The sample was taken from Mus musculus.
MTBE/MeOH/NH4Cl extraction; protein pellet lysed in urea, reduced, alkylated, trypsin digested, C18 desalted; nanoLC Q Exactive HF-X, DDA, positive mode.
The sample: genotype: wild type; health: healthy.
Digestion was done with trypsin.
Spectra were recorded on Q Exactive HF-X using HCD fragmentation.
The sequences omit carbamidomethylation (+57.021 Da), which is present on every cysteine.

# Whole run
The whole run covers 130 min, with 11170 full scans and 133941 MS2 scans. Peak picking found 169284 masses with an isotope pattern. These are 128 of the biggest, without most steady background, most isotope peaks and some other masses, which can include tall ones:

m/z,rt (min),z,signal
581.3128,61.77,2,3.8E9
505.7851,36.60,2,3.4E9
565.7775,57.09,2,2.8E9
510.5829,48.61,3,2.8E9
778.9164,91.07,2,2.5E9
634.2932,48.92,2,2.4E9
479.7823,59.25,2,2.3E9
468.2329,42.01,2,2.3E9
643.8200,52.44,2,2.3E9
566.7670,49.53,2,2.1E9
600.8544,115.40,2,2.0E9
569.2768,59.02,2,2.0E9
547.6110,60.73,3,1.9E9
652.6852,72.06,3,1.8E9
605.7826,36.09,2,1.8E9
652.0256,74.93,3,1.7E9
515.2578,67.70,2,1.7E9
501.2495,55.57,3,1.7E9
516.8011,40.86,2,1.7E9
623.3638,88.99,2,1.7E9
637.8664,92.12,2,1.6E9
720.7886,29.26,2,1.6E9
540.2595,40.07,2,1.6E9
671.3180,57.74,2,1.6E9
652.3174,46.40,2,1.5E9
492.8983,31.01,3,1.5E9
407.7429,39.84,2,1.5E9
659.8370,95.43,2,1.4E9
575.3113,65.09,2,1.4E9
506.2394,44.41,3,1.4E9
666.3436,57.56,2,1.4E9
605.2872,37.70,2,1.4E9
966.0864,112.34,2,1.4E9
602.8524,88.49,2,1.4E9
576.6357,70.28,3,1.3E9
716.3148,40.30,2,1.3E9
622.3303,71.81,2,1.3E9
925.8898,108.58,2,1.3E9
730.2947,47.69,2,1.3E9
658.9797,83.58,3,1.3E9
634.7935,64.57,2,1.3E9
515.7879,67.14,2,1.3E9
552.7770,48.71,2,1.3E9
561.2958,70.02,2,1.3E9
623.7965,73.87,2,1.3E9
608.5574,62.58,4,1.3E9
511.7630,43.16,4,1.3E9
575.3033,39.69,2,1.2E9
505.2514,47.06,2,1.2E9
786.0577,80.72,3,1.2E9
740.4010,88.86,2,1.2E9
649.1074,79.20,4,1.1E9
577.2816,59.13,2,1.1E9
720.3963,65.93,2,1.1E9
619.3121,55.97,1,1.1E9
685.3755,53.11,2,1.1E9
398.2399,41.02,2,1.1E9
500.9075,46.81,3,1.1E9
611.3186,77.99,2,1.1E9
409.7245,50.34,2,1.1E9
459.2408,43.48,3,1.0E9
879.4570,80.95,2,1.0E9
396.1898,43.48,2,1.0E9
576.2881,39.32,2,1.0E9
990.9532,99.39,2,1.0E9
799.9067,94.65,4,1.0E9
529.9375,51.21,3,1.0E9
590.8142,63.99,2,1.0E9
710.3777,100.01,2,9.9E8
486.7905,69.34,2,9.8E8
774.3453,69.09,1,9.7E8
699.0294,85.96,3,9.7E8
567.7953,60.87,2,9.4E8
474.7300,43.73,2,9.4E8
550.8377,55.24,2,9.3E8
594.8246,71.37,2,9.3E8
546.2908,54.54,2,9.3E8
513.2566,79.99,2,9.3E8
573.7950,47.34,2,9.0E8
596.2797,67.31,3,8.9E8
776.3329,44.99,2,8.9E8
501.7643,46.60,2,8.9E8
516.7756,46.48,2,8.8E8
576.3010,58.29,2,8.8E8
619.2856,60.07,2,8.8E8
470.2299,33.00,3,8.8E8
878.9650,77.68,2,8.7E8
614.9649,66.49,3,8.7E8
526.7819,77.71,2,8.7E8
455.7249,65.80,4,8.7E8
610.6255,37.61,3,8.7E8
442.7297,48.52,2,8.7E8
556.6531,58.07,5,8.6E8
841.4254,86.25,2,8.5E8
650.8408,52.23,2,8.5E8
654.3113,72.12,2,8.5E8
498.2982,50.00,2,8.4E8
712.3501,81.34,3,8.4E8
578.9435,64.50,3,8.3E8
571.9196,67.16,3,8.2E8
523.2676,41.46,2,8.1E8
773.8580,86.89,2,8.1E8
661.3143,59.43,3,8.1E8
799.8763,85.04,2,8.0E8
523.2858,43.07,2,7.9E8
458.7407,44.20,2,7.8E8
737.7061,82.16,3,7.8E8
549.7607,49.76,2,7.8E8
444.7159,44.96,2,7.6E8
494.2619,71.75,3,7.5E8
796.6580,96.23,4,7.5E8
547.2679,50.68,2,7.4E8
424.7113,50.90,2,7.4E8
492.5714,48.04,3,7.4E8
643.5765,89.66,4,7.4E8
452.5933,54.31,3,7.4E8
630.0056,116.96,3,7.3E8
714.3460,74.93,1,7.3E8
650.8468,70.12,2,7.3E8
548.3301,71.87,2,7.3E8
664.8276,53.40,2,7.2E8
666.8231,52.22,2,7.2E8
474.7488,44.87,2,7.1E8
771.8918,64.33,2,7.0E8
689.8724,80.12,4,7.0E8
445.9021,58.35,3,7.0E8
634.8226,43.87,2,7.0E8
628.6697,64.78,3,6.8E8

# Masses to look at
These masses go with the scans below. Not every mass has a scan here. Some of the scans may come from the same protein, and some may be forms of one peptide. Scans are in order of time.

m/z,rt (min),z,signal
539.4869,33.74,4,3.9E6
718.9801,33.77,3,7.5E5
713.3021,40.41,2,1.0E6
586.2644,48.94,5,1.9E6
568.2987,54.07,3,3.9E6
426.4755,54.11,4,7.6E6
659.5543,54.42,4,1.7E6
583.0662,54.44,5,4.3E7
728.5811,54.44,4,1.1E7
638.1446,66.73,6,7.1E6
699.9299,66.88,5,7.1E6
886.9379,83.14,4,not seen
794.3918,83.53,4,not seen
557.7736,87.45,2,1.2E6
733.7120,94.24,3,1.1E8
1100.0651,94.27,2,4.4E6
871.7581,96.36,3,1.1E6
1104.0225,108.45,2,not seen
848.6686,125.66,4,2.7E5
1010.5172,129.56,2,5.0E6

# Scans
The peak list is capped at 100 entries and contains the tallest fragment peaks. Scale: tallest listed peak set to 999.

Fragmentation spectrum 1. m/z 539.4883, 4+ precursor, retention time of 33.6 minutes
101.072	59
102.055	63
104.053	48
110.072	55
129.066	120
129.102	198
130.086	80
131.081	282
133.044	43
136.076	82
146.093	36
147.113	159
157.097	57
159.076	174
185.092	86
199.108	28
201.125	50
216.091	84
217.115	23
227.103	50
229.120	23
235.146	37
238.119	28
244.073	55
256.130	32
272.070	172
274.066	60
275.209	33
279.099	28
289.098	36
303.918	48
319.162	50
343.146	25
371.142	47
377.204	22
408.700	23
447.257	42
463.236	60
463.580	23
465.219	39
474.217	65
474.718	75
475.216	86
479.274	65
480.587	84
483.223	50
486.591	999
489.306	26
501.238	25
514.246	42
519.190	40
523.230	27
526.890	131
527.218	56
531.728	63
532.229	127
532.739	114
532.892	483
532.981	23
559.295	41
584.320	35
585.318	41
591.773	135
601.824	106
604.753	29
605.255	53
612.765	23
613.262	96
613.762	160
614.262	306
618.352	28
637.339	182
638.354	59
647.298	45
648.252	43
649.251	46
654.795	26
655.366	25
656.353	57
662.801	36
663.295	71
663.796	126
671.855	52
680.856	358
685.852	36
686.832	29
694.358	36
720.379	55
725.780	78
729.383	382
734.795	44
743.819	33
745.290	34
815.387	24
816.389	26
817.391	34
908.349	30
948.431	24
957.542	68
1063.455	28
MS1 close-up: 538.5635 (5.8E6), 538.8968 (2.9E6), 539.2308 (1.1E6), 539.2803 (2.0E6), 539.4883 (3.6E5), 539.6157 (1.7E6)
Peak assignments: immonium E (102.055); immonium H (110.072); y1-H2O (129.102); y1-NH3 (130.086); immonium C(cam) (133.044); y1 (147.113); y2 (275.209); y4 (447.257); b5 (519.190); y11^2 (591.773); y12-H2O^2 (647.298); b7 (745.290)
Ranking:
1) SCAAEPEVEPEAHEGDGDKK (85%)

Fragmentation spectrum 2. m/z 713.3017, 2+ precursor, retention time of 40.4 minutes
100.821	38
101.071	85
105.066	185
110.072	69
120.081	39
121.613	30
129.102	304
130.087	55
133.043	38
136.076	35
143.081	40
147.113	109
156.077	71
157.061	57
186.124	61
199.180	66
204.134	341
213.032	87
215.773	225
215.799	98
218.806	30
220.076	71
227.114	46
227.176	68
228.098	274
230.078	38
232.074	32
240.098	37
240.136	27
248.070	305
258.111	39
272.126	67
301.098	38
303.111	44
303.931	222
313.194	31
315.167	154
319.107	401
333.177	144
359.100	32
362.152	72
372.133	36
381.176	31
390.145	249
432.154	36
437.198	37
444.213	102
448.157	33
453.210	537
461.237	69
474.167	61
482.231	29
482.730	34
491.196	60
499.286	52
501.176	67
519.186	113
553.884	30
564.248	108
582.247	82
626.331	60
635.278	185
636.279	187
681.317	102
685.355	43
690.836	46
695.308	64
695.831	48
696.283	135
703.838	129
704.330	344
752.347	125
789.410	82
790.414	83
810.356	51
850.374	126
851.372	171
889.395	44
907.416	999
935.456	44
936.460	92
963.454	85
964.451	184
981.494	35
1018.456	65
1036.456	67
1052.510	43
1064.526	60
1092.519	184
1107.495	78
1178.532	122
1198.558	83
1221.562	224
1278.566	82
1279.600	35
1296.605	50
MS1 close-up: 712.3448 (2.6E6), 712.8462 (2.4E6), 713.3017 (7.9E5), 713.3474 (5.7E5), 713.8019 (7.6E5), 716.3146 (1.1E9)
Peak assignments: immonium H (110.072); immonium C(cam) (133.043); y1 (156.077); a2 (220.076); y2 (227.114); b2 (248.070); internal AAE (272.126); b3-H2O (301.098); internal CAA (303.111); b3 (319.107); a4 (362.152); b4-H2O (372.133); b4 (390.145); internal CAAE (432.154); y4 (453.210); b5-H2O (501.176); b5 (519.186); y5 (582.247); y6 (681.317); y7 (810.356); y8-H2O (889.395); y8 (907.416); y9-H2O (1018.456); y9 (1036.456); y10 (1107.495); y11 (1178.532)
Ranking:
1) SCAAEPEVEPEAH (99%)

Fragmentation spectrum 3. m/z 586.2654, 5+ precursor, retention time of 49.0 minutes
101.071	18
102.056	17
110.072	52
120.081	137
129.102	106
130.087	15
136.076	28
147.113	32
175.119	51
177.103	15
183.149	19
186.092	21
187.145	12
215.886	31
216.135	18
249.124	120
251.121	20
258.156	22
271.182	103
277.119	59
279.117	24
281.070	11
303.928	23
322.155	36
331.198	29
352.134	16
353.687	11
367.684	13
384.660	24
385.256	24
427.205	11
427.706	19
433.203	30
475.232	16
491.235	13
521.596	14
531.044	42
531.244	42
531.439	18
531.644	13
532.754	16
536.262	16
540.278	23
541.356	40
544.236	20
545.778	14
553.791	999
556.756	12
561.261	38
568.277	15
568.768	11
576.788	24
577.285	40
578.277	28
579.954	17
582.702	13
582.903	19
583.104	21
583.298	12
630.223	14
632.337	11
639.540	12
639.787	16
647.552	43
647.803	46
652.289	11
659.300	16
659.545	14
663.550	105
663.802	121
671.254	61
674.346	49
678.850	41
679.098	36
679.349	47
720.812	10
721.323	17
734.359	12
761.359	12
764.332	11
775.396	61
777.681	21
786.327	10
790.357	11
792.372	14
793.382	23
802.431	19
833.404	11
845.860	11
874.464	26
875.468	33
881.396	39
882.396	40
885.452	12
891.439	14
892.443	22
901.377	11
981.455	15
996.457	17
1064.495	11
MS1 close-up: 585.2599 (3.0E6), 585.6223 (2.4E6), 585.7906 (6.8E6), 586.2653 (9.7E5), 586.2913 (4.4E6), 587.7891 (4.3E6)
Peak assignments: immonium Q (101.071); immonium E (102.056); immonium H (110.072); immonium F (120.081); immonium Y (136.076); y1 (175.119); a2 (249.124); y2-CH4SO (258.156); b2 (277.119); y2 (322.155); y23^5 (531.044); y23^5 M+1 (531.244); y10^2 (652.289); y11^2 (720.812); y12^2 (764.332); y20^3 (790.357); y13^2 (845.860); y14-NH3^2 (901.377)
Ranking:
1) FEPGQSHAGVVQYSHNQMQEHVDM(ox)R (80%)
2) FEPGQSHAGVVQYSHNQM(ox)QEHVDMR (5%)
The site of the modification is ambiguous.

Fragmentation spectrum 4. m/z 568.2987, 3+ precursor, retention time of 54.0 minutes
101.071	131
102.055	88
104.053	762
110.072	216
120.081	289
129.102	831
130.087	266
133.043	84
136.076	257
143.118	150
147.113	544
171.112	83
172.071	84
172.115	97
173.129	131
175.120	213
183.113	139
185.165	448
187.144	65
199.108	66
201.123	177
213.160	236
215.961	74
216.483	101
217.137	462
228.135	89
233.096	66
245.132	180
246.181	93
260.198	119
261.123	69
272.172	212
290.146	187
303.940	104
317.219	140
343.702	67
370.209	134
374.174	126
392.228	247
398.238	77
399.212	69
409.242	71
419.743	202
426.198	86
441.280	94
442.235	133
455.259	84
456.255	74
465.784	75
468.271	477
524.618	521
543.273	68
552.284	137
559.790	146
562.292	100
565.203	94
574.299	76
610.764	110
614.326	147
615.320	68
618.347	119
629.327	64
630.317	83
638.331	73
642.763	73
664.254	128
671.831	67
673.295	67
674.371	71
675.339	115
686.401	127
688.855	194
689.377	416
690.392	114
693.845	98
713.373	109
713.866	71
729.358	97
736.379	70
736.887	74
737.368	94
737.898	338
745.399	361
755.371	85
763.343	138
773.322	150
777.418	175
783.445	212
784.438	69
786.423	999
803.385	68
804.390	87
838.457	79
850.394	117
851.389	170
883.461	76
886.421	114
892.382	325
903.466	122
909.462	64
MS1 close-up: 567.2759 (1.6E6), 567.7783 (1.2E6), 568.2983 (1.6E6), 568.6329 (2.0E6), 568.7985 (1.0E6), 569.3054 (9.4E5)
Peak assignments: immonium E (102.055); immonium M (104.053); y1-H2O (129.102); y1-NH3 (130.087); y1 (147.113); y2 (246.181); y3 (317.219); y8^2 (409.242); y9^2 (465.784); y15^3 (524.618); b10^2 (543.273); p-H2O^3 (562.292); y6 (618.347); y7 (689.377); b13^2 (693.845); b14^2 (729.358); y14^2 (737.898); b7 (773.322); y15-H2O^2 (777.418); y15^2 (786.423); b8 (886.421)
Ranking:
1) MPSGRDELKASVDAVK (99%)

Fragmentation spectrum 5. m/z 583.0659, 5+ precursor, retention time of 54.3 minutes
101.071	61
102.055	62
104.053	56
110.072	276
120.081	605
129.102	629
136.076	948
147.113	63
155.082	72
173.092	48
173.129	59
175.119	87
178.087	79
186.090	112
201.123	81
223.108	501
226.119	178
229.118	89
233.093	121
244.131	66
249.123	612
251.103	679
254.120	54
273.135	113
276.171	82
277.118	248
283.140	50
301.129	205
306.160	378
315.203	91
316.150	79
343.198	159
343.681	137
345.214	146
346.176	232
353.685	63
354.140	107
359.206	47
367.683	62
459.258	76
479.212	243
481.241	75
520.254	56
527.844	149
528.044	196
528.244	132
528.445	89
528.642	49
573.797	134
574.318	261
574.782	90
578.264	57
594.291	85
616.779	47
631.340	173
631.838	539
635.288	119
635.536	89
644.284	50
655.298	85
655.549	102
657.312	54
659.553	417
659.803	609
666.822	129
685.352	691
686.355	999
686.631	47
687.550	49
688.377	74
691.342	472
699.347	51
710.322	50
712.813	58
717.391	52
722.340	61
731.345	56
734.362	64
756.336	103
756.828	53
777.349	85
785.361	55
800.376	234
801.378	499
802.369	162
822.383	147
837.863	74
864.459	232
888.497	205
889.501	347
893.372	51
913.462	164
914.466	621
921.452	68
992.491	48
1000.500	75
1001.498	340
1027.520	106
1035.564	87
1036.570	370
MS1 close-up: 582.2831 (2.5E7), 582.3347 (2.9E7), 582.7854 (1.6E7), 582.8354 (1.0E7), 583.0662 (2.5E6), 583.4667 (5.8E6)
Peak assignments: immonium Q (101.071); immonium E (102.055); immonium M (104.053); immonium H (110.072); immonium F (120.081); immonium Y (136.076); y1 (175.119); a2 (249.123); b2 (277.118); internal PGQ (283.140); y2 (306.160); a3 (346.176); y4 (520.254); y23^5 (527.844); y23^5 M+1 (528.044); y23^5 M+2 (528.244); y23^5 M+3 (528.445); y9-H2O^2 (578.264); y10^2 (644.284); y5 (657.312); y18^3 (710.322); y11^2 (712.813); y12^2 (756.336); y13^2 (837.863)
Ranking:
1) FEPGQSHAGVVQYSHNQMQEHVDMR (90%)
Likely also present: YSLDPENPTK, charge 2, m/z 582.28; its peaks: y1 (147.113); b2 (251.103); y3 (345.214); y4 (459.258); b4 (479.212); y6 (685.352); y7 (800.376); y8 (913.462); y9 (1000.500)

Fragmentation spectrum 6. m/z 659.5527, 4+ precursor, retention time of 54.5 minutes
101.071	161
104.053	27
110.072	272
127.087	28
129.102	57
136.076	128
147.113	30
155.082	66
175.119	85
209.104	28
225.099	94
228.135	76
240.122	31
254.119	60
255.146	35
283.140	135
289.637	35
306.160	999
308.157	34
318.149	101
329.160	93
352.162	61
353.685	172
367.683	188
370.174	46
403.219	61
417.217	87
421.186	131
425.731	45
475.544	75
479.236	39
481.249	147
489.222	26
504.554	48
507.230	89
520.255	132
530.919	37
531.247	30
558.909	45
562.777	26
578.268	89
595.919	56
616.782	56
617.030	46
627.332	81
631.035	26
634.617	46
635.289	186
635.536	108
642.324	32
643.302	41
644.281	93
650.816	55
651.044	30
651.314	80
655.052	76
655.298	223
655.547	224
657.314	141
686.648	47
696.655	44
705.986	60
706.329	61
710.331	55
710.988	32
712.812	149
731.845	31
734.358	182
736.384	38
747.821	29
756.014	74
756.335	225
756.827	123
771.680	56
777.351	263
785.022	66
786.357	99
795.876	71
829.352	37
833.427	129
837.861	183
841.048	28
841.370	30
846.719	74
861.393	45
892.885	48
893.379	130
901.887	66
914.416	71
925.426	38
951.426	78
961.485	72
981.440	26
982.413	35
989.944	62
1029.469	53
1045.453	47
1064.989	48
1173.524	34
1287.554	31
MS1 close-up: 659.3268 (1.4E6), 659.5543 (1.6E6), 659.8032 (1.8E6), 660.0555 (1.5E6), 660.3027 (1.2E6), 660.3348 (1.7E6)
Relative to scan 5, this peptide measures about 276.11 Da lighter. The two peak together, so the shorter may have broken off the longer in the ion source. Shared peaks include scan 5's y2, y4, y5, y10^2, y11^2, y12^2, y13^2 and y18^3.
Peak assignments: immonium Q (101.071); immonium M (104.053); immonium H (110.072); a2 (127.087); immonium Y (136.076); b2 (155.082); y1 (175.119); internal HA (209.104); internal SH (225.099); internal VQ (228.135); b5^2 (254.119); a3 (255.146); b3 (283.140); b6^2 (289.637); y2 (306.160); b7^2 (318.149); y5^2 (329.160); b4-H2O (352.162); b8^2 (367.683); b4 (370.174); b9^2 (417.217); y3 (421.186); y11^3 (475.544); a5 (479.236); b10^2 (481.249); b5-H2O (489.222); y12^3 (504.554); b5 (507.230); y4 (520.255); b15^3 (530.919); y13^3 (558.909); b11^2 (562.777); b6 (578.268); y15^3 (634.617); b7 (635.289); y10^2 (644.281); p-H2O^4 (655.052); p-NH3^4 (655.298); p-NH3^4 M+1 (655.547); y5 (657.314); y17^3 (686.648); b19^3 (705.986); y18^3 (710.331); y11^2 (712.812); b14^2 (731.845); b8 (734.358); y12-NH3^2 (747.821); y19^3 (756.014); y12^2 (756.335); b21^3 (777.351); y20^3 (785.022); y6 (786.357); b15^2 (795.876); y13-NH3^2 (829.352); b9 (833.427); y13^2 (837.861); y22^3 (846.719); b16^2 (861.393); y14-H2O^2 (892.885); y14-NH3^2 (893.379); y14^2 (901.887); y7 (914.416); b17^2 (925.426); y15^2 (951.426); b10 (961.485); b18-NH3^2 (981.440); b18^2 (989.944); y17^2 (1029.469); y8 (1045.453); y18^2 (1064.989); y9 (1173.524); y10 (1287.554)
Ranking:
1) PGQSHAGVVQYSHNQMQEHVDMR (99%)

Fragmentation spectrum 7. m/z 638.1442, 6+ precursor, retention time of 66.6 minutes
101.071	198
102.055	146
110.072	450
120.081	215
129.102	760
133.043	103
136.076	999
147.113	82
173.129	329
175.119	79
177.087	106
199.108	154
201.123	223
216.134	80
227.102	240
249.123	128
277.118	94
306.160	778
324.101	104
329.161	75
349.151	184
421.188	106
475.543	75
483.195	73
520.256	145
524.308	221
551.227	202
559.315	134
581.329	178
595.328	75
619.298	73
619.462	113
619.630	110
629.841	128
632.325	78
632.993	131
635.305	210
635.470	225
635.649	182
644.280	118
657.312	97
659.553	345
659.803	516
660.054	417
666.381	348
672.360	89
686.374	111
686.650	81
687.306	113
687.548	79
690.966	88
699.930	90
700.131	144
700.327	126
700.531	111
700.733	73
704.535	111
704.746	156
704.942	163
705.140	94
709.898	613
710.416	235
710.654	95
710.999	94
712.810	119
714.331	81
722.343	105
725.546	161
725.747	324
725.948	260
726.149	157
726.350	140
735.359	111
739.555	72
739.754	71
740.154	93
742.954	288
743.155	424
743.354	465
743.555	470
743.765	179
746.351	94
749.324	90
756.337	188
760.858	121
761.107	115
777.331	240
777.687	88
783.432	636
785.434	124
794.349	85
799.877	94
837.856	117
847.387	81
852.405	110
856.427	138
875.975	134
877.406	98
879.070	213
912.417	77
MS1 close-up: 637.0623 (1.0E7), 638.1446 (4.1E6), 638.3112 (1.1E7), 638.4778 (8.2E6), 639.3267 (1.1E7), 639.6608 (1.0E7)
Relative to scan 5, the neutral mass is about 912.53 Da heavier. The peaks in common include that scan's y1, y2, y4, y5, y10^2, y11^2, y12^2 and y13^2.
Peak assignments: immonium Q (101.071); immonium E (102.055); immonium H (110.072); immonium F (120.081); immonium Y (136.076); a2 (173.129); y1 (175.119); b2 (201.123); y2 (306.160); y5^2 (329.161); y8^3 (349.151); y3 (421.188); y11^3 (475.543); y4 (520.256); b10^2 (595.328); y32^6 (619.298); y32^6 M+1 (619.462); y32^6 M+2 (619.630); p-NH3^6 (635.305); p-NH3^6 M+1 (635.470); y10^2 (644.280); y5 (657.312); b12^2 (672.360); b6 (686.374); y17^3 (686.650); y11^2 (712.810); y12^2 (756.337); b7 (785.434); y13^2 (837.856); y23^3 (879.070)
Ranking:
1) LSKDELVKFEPGQSHAGVVQYSHNQMQEHVDMR (99%)

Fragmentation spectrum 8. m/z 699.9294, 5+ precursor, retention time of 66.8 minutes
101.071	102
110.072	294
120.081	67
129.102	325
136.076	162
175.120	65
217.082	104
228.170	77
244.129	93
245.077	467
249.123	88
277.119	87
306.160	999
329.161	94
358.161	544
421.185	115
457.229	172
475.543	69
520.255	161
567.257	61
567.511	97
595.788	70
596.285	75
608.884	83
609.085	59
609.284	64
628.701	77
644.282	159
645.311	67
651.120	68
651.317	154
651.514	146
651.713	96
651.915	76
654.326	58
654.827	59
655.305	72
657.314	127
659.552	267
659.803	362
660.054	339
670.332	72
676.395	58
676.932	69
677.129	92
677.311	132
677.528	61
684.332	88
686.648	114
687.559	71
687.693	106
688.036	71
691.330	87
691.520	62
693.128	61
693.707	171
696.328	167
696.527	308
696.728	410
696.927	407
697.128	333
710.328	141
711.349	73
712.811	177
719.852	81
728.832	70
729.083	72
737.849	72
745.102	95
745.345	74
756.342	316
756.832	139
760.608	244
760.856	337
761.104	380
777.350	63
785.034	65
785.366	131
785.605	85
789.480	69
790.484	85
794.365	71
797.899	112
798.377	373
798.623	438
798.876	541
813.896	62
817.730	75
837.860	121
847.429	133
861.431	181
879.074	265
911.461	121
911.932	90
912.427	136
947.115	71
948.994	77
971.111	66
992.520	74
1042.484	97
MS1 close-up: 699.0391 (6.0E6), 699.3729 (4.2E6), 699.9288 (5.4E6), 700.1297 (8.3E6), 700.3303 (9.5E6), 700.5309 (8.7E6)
Compared with scan 7, the neutral mass is about 328.21 Da lighter. The peaks in common include that scan's y5, y5^2, y10^2, y11^2, y11^3, y13^2, y17^3 and y23^3. Moved by the same mass: that scan's b6 to 358.161 (b3 here), b7 to 457.229 (b4 here).
Peak assignments: immonium Q (101.071); immonium H (110.072); immonium F (120.081); immonium Y (136.076); y1 (175.120); a2 (217.082); internal VK (228.170); b2 (245.077); internal FE-CO (249.123); internal FE (277.119); y2 (306.160); y5^2 (329.161); b3 (358.161); y3 (421.185); b4 (457.229); y11^3 (475.543); y4 (520.255); y10^2 (644.282); y28^5 (651.120); y28^5 M+1 (651.317); y28^5 M+2 (651.514); y28^5 M+3 (651.713); y5 (657.314); b12^2 (684.332); y17^3 (686.648); p-H2O^5 (696.328); p-NH3^5 (696.527); p-NH3^5 M+1 (696.728); p-NH3^5 M+2 (696.927); p-NH3^5 M+3 (697.128); y18^3 (710.328); y11^2 (712.811); b13^2 (719.852); b15^2 (797.899); b22^3 (817.730); y13^2 (837.860); b16^2 (847.429); b7 (861.431); y23^3 (879.074); b17^2 (911.461); b25^3 (947.115); y25^3 (971.111)
Ranking:
1) DELVKFEPGQSHAGVVQYSHNQMQEHVDMR (99%)

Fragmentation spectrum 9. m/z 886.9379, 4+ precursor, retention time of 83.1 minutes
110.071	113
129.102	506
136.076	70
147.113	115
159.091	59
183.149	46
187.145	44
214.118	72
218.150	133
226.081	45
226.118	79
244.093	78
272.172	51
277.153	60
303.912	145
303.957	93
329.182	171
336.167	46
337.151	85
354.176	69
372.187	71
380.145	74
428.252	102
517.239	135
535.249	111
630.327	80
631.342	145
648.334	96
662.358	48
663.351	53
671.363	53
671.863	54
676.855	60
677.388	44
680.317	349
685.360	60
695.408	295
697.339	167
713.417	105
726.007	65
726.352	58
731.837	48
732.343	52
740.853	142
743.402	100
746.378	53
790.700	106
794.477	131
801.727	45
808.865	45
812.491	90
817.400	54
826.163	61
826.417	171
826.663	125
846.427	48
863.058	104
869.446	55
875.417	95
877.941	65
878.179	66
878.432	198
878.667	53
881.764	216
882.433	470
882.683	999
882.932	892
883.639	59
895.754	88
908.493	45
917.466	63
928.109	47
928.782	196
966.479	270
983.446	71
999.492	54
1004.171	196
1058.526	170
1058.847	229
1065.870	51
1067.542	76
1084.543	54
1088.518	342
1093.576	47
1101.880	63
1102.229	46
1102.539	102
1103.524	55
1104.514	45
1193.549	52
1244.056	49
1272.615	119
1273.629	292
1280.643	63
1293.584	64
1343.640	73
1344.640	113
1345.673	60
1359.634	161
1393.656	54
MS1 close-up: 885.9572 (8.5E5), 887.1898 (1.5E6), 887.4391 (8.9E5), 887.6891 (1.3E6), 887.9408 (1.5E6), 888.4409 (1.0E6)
Peak assignments: immonium H (110.071); y1-H2O (129.102); immonium Y (136.076); y1 (147.113); internal VN (214.118); y2 (218.150); b2-H2O (226.081); b2 (244.093); internal YL (277.153); y3-H2O (329.182); b3-H2O (354.176); b3 (372.187); b4-H2O (517.239); b4 (535.249); b5-H2O (630.327); y6 (631.342); b5 (648.334); b12-NH3^2 (676.855); y13^2 (680.317); b12^2 (685.360); y20^3 (726.007); b6-H2O (743.402); y7 (746.378); y22^3 (790.700); y30^4 (826.163); y30^4 M+1 (826.417); y30^4 M+2 (826.663); b15-NH3^2 (846.427); y8 (875.417); p-H2O^4 (882.433); p-NH3^4 (882.683); p-NH3^4 M+1 (882.932); y25^3 (895.754); y26^3 (928.782); y27^3 (966.479); y18^2 (983.446); y28^3 (1004.171); y29^3 (1058.526); y11-H2O (1084.543); y20^2 (1088.518); b19^2 (1093.576); y11 (1102.539); y24^2 (1293.584); y13 (1359.634)
Ranking:
1) ENKYLIVVTDGHPLEGYKEPCGGLEDAVNEAK (99%)

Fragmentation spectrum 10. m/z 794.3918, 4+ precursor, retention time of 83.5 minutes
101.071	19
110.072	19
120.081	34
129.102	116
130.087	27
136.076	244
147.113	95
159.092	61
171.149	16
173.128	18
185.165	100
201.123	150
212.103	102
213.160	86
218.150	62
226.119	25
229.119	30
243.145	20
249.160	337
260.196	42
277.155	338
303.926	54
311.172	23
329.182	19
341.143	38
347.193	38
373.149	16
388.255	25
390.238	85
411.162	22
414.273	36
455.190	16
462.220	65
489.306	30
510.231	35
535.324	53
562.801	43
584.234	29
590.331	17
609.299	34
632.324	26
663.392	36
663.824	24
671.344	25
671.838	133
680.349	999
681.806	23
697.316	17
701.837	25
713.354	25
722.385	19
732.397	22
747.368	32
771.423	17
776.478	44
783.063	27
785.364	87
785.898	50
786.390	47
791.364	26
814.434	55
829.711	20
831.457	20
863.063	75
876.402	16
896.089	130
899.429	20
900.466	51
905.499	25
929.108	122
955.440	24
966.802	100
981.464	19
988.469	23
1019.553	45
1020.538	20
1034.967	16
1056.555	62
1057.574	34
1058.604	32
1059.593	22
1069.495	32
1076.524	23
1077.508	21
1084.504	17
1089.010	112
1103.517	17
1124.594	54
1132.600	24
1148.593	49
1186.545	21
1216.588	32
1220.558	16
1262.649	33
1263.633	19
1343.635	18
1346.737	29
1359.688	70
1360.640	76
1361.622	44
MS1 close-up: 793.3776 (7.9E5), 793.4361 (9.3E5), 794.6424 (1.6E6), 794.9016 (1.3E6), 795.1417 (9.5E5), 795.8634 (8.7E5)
Peak assignments: immonium H (110.072); y1-H2O (129.102); y1-NH3 (130.087); immonium Y (136.076); y1 (147.113); y2-NH3 (201.123); y2 (218.150); a2 (249.160); b2 (277.155); y3-H2O (329.182); y3 (347.193); b3 (390.238); internal TDGH (411.162); y4 (462.220); b4 (489.306); y6 (632.324); y24^3 (863.063); y8 (876.402); y25^3 (896.089); y26^3 (929.108); y27^3 (966.802); y20^2 (1089.010); y11 (1103.517); y25^2 (1343.635)
Ranking:
1) YLIVVTDGHPLEGYKEPCGGLEDAVN(deam)EAK (90%)

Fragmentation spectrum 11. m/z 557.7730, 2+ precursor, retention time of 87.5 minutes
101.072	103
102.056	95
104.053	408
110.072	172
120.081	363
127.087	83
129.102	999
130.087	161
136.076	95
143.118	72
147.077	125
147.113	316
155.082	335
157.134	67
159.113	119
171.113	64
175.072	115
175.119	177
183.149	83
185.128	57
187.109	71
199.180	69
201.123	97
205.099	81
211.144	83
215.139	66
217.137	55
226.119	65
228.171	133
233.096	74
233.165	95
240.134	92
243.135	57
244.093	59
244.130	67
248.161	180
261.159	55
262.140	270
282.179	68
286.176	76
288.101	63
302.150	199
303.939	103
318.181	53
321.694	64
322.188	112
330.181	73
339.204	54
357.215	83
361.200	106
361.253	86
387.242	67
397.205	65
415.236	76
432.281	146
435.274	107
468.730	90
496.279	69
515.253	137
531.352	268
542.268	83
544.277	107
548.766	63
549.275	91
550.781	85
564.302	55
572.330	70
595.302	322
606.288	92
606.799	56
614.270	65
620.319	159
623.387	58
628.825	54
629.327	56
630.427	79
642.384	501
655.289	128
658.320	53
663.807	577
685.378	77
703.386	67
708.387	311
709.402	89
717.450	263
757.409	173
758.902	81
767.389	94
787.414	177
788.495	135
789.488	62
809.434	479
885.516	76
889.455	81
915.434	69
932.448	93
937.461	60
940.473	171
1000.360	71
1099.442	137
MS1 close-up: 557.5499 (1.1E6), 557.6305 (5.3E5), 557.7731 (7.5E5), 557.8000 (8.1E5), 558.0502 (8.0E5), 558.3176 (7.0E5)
Peak assignments: immonium M (104.053); immonium F (120.081); a2 (147.077); b2 (175.072); y1 (175.119); b3-H2O (288.101); y2 (322.188); y3 (435.274); p-H2O^2 (548.766); y4 (595.302); y5 (708.387); y6 (809.434); y7 (940.473)
Ranking:
1) SSMTLCLFR (99%)

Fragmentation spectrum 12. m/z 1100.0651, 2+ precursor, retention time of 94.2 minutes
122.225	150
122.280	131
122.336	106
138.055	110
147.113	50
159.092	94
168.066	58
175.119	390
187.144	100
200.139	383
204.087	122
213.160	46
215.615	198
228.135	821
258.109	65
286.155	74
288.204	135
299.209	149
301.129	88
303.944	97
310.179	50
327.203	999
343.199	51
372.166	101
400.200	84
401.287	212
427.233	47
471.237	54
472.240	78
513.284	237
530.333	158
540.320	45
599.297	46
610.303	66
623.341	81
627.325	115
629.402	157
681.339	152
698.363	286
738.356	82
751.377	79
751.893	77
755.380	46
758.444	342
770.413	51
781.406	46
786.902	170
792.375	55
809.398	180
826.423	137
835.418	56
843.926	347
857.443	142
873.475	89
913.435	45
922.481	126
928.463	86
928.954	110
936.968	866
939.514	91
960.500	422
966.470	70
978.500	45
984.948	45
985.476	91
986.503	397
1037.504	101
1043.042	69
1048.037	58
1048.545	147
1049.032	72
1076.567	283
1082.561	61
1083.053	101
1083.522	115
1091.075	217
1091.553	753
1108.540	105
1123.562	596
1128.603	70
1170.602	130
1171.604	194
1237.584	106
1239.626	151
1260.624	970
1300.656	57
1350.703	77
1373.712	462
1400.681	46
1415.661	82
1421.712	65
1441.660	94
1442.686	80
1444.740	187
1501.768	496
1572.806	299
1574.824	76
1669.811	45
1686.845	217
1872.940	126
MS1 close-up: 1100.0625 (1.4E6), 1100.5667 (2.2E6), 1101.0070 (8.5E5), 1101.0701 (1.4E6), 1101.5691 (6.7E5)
Peak assignments: immonium W (159.092); y1 (175.119); a2 (200.139); internal LV (213.160); b2 (228.135); internal VW (286.155); y2 (288.204); a3 (299.209); internal WN (301.129); b3-NH3 (310.179); b3 (327.203); internal WNA (372.166); internal VWN (400.200); y3 (401.287); internal VWNA (471.237); b4 (513.284); y4 (530.333); b5-NH3 (610.303); b5 (627.325); y5 (629.402); b6-NH3 (681.339); b6 (698.363); b7-NH3 (738.356); y13^2 (751.377); b7 (755.380); y6 (758.444); y14^2 (786.902); b8-NH3 (809.398); b8 (826.423); y15^2 (843.926); y7 (873.475); b9-NH3 (922.481); y16-NH3^2 (928.463); y16^2 (936.968); b9 (939.514); y8 (960.500); y17^2 (986.503); y18^2 (1043.042); b10 (1076.567); p-H2O^2 (1091.075); p-NH3^2 (1091.553); y9 (1123.562); b11 (1239.626); y10 (1260.624); y11 (1373.712); y12 (1444.740); y13 (1501.768); y14 (1572.806); b15 (1669.811); y15 (1686.845); y16 (1872.940)
Ranking:
1) NLVWNAGALHYSDEVEIIR (99%)
Likely also present: TIQEADQDGDSAISFTEFVK, charge 2, m/z 1101.01; its peaks: y1 (147.113); b3 (343.199); b4 (472.240); y5 (623.341); y6 (770.413); y7 (857.443); y10 (1128.603)

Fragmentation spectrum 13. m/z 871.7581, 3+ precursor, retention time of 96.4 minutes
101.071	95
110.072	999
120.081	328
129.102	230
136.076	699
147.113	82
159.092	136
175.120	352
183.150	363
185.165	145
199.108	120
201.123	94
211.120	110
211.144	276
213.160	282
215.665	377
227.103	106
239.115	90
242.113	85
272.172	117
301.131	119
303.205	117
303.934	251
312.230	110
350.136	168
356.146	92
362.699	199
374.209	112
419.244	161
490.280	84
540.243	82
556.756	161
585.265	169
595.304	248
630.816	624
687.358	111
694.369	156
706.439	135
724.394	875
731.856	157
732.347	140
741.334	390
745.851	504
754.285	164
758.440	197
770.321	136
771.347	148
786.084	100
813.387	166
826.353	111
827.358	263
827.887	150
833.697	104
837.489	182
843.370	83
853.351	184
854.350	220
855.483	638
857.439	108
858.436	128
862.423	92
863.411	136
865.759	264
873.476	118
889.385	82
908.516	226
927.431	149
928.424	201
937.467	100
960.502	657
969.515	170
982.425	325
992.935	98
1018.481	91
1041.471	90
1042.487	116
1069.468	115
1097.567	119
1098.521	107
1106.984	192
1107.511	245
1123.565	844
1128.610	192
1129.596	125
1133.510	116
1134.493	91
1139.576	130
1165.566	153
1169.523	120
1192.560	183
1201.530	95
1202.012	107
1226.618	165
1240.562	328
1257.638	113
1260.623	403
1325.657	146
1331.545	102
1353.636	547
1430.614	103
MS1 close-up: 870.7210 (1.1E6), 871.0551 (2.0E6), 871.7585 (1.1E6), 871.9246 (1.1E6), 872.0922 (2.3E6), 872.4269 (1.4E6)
Relative to scan 12, the neutral mass is about 414.14 Da heavier. Recurring here: scan 12's y1, y6, y7, y8, y9 and y10. Shifted by that mass: that scan's b3 to 741.334 (b6 here), b4 to 927.431 (b7 here), b5 to 1041.471 (b8 here), b7 to 1169.523 (b10 here), b8 to 1240.562 (b11 here).
Peak assignments: immonium H (110.072); immonium Y (136.076); immonium W (159.092); y1 (175.120); internal LV-CO (185.165); internal LV (213.160); internal WN (301.131); b9^2 (556.756); b10^2 (585.265); y10^2 (630.816); y11^2 (687.358); b6 (741.334); b13^2 (745.851); y6 (758.440); p-H2O^3 (865.759); y7 (873.476); b7 (927.431); b16^2 (928.424); y8 (960.502); b17^2 (992.935); b8 (1041.471); b18^2 (1042.487); b19^2 (1106.984); y9 (1123.565); b10 (1169.523); b11 (1240.562); y10 (1260.623); b12 (1353.636)
Ranking:
1) CDRN(-nh3)LVWNAGALHYSDEVEIIR (70%)

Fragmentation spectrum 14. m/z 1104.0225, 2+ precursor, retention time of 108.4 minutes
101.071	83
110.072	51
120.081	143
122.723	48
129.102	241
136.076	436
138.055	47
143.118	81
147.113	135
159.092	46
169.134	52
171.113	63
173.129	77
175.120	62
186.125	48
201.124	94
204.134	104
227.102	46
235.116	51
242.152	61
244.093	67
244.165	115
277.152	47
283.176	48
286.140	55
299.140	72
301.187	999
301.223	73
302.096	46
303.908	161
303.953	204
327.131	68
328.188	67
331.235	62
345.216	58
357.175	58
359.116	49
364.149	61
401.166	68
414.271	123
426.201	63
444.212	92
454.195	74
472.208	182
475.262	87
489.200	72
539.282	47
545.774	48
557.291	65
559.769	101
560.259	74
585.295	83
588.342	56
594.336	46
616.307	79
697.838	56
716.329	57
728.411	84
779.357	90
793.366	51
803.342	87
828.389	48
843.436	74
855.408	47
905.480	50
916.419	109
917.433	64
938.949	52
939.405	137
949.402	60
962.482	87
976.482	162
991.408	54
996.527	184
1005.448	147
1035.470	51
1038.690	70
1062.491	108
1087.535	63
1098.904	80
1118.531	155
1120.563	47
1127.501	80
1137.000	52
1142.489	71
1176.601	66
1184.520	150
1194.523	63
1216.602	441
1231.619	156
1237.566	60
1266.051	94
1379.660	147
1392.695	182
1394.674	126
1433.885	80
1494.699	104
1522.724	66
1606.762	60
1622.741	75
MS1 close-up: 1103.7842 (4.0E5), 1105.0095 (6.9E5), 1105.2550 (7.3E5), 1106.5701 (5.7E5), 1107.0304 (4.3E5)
Peak assignments: immonium Q (101.071); immonium F (120.081); y1-H2O (129.102); immonium Y (136.076); a2 (143.118); y1 (147.113); immonium W (159.092); b2 (171.113); y2-H2O (186.125); y2 (204.134); y3-H2O (283.176); b3 (286.140); y3 (301.187); internal DDA (302.096); internal LQD (357.175); b4 (401.166); y4 (414.271); a5 (444.212); b5-H2O (454.195); b5 (472.208); internal PFED (489.200); a6 (557.291); b6 (585.295); y6 (728.411); internal PFEDWQ (803.342); y7 (843.436); y10 (1216.602); y11 (1379.660); y12 (1494.699); y13 (1622.741)
Ranking:
1) GLDDALQDYPFEDWQLPGK (99%)

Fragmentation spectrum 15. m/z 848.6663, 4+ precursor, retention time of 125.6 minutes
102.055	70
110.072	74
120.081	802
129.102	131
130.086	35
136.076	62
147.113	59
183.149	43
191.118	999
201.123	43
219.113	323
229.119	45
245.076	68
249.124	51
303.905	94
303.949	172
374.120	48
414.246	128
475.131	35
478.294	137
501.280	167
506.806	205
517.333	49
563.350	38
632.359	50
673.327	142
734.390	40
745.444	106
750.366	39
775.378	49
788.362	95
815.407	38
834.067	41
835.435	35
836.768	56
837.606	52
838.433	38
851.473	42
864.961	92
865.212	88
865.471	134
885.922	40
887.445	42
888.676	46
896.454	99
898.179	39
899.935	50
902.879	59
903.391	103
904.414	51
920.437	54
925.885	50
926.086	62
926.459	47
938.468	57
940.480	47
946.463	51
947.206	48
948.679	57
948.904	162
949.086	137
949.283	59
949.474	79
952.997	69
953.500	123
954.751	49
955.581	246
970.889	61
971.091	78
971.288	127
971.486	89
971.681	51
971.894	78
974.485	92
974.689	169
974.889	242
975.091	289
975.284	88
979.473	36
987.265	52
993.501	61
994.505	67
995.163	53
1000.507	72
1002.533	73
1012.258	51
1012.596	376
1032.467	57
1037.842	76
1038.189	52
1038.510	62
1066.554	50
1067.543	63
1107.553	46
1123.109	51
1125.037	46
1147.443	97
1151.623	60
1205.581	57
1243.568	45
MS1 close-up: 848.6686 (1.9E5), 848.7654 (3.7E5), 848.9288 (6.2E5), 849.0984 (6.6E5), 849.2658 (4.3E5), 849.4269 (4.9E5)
Peak assignments: immonium E (102.055); immonium Y (136.076); y4 (414.246); y5 (501.280); y7 (673.327); b14^2 (775.378); y8 (788.362); b16-H2O^2 (887.445); b16^2 (896.454); y9 (903.391); b17^2 (952.997); b17^2 M+1 (953.500); b18^2 (1002.533); b20^2 (1066.554); b10 (1107.553); b21^2 (1123.109); y11 (1147.443)
Ranking:
1) KASQYLSESIAEEIKNLVGALDEDDGDSPAAR (90%)

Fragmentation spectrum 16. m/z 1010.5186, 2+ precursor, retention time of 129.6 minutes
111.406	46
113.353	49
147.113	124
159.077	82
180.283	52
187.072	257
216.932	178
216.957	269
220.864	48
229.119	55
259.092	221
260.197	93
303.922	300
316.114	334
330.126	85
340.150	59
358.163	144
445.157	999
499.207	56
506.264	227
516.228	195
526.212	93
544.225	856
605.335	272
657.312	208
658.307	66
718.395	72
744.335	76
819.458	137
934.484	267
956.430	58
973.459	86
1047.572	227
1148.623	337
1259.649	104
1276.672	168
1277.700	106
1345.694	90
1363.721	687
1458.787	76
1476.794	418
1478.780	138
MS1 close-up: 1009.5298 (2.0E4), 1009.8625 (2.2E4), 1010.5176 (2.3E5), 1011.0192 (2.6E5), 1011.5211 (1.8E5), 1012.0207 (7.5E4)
Peak assignments: y1 (147.113); a2 (159.077); b2 (187.072); internal EV (229.119); internal EE (259.092); y2 (260.197); b3 (316.114); internal EEV-H2O (340.150); internal EEV (358.163); b4 (445.157); y4 (506.264); a5 (516.228); b5-H2O (526.212); b5 (544.225); y5 (605.335); b6 (657.312); b7 (744.335); y7 (819.458); y8 (934.484); b9-NH3 (956.430); b9 (973.459); y9 (1047.572); y10 (1148.623); y11-NH3 (1259.649); y11 (1276.672); y12-H2O (1345.694); y12 (1363.721); y13-H2O (1458.787); y13 (1476.794)
Ranking:
1) DAEEVISQTIDTIVDMIK (90%)

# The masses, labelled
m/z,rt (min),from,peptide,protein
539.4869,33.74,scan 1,SCAAEPEVEPEAHEGDGDKK,Hdgf
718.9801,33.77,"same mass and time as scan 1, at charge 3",SCAAEPEVEPEAHEGDGDKK,Hdgf
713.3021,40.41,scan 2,SCAAEPEVEPEAH,Hdgf
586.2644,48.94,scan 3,FEPGQSHAGVVQYSHNQMQEHVDM(ox)R (site uncertain),Col6a1
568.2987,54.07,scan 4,MPSGRDELKASVDAVK,Col6a1
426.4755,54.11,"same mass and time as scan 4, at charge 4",MPSGRDELKASVDAVK,Col6a1
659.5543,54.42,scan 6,PGQSHAGVVQYSHNQMQEHVDMR,Col6a1
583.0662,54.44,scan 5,FEPGQSHAGVVQYSHNQMQEHVDMR,Col6a1
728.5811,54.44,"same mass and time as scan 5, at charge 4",FEPGQSHAGVVQYSHNQMQEHVDMR,Col6a1
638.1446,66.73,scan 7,LSKDELVKFEPGQSHAGVVQYSHNQMQEHVDMR,Col6a1
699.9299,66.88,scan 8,DELVKFEPGQSHAGVVQYSHNQMQEHVDMR,Col6a1
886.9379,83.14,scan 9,ENKYLIVVTDGHPLEGYKEPCGGLEDAVNEAK,Col6a1
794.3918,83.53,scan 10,YLIVVTDGHPLEGYKEPCGGLEDAVN(deam)EAK,Col6a1
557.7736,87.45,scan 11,SSMTLCLFR,Abcc3
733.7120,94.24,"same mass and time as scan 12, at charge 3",NLVWNAGALHYSDEVEIIR,Col6a1
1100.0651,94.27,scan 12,NLVWNAGALHYSDEVEIIR,Col6a1
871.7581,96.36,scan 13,CDRN(-nh3)LVWNAGALHYSDEVEIIR (uncertain),"Col6a1, if the peptide is right"
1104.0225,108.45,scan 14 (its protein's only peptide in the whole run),GLDDALQDYPFEDWQLPGK,Cnksr1 (rests on one peptide)
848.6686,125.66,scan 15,KASQYLSESIAEEIKNLVGALDEDDGDSPAAR,Sowahc
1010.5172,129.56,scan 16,DAEEVISQTIDTIVDMIK,Col6a1

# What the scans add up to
- Scans 1 and 2: 2 peptides of Hepatoma-derived growth factor (Hdgf, P51859). These scans cover residues 107-126 of its 237 residues.
- Scans 3, 4, 5, 6, 7, 8, 9, 10, 12 and 16: 9 peptides of Collagen alpha-1(VI) chain (Col6a1, Q04857). These scans cover residues 82-100, 105-120, 148-179, 222-239 and 644-676 of its 1025 residues. Scan 13 may belong here too.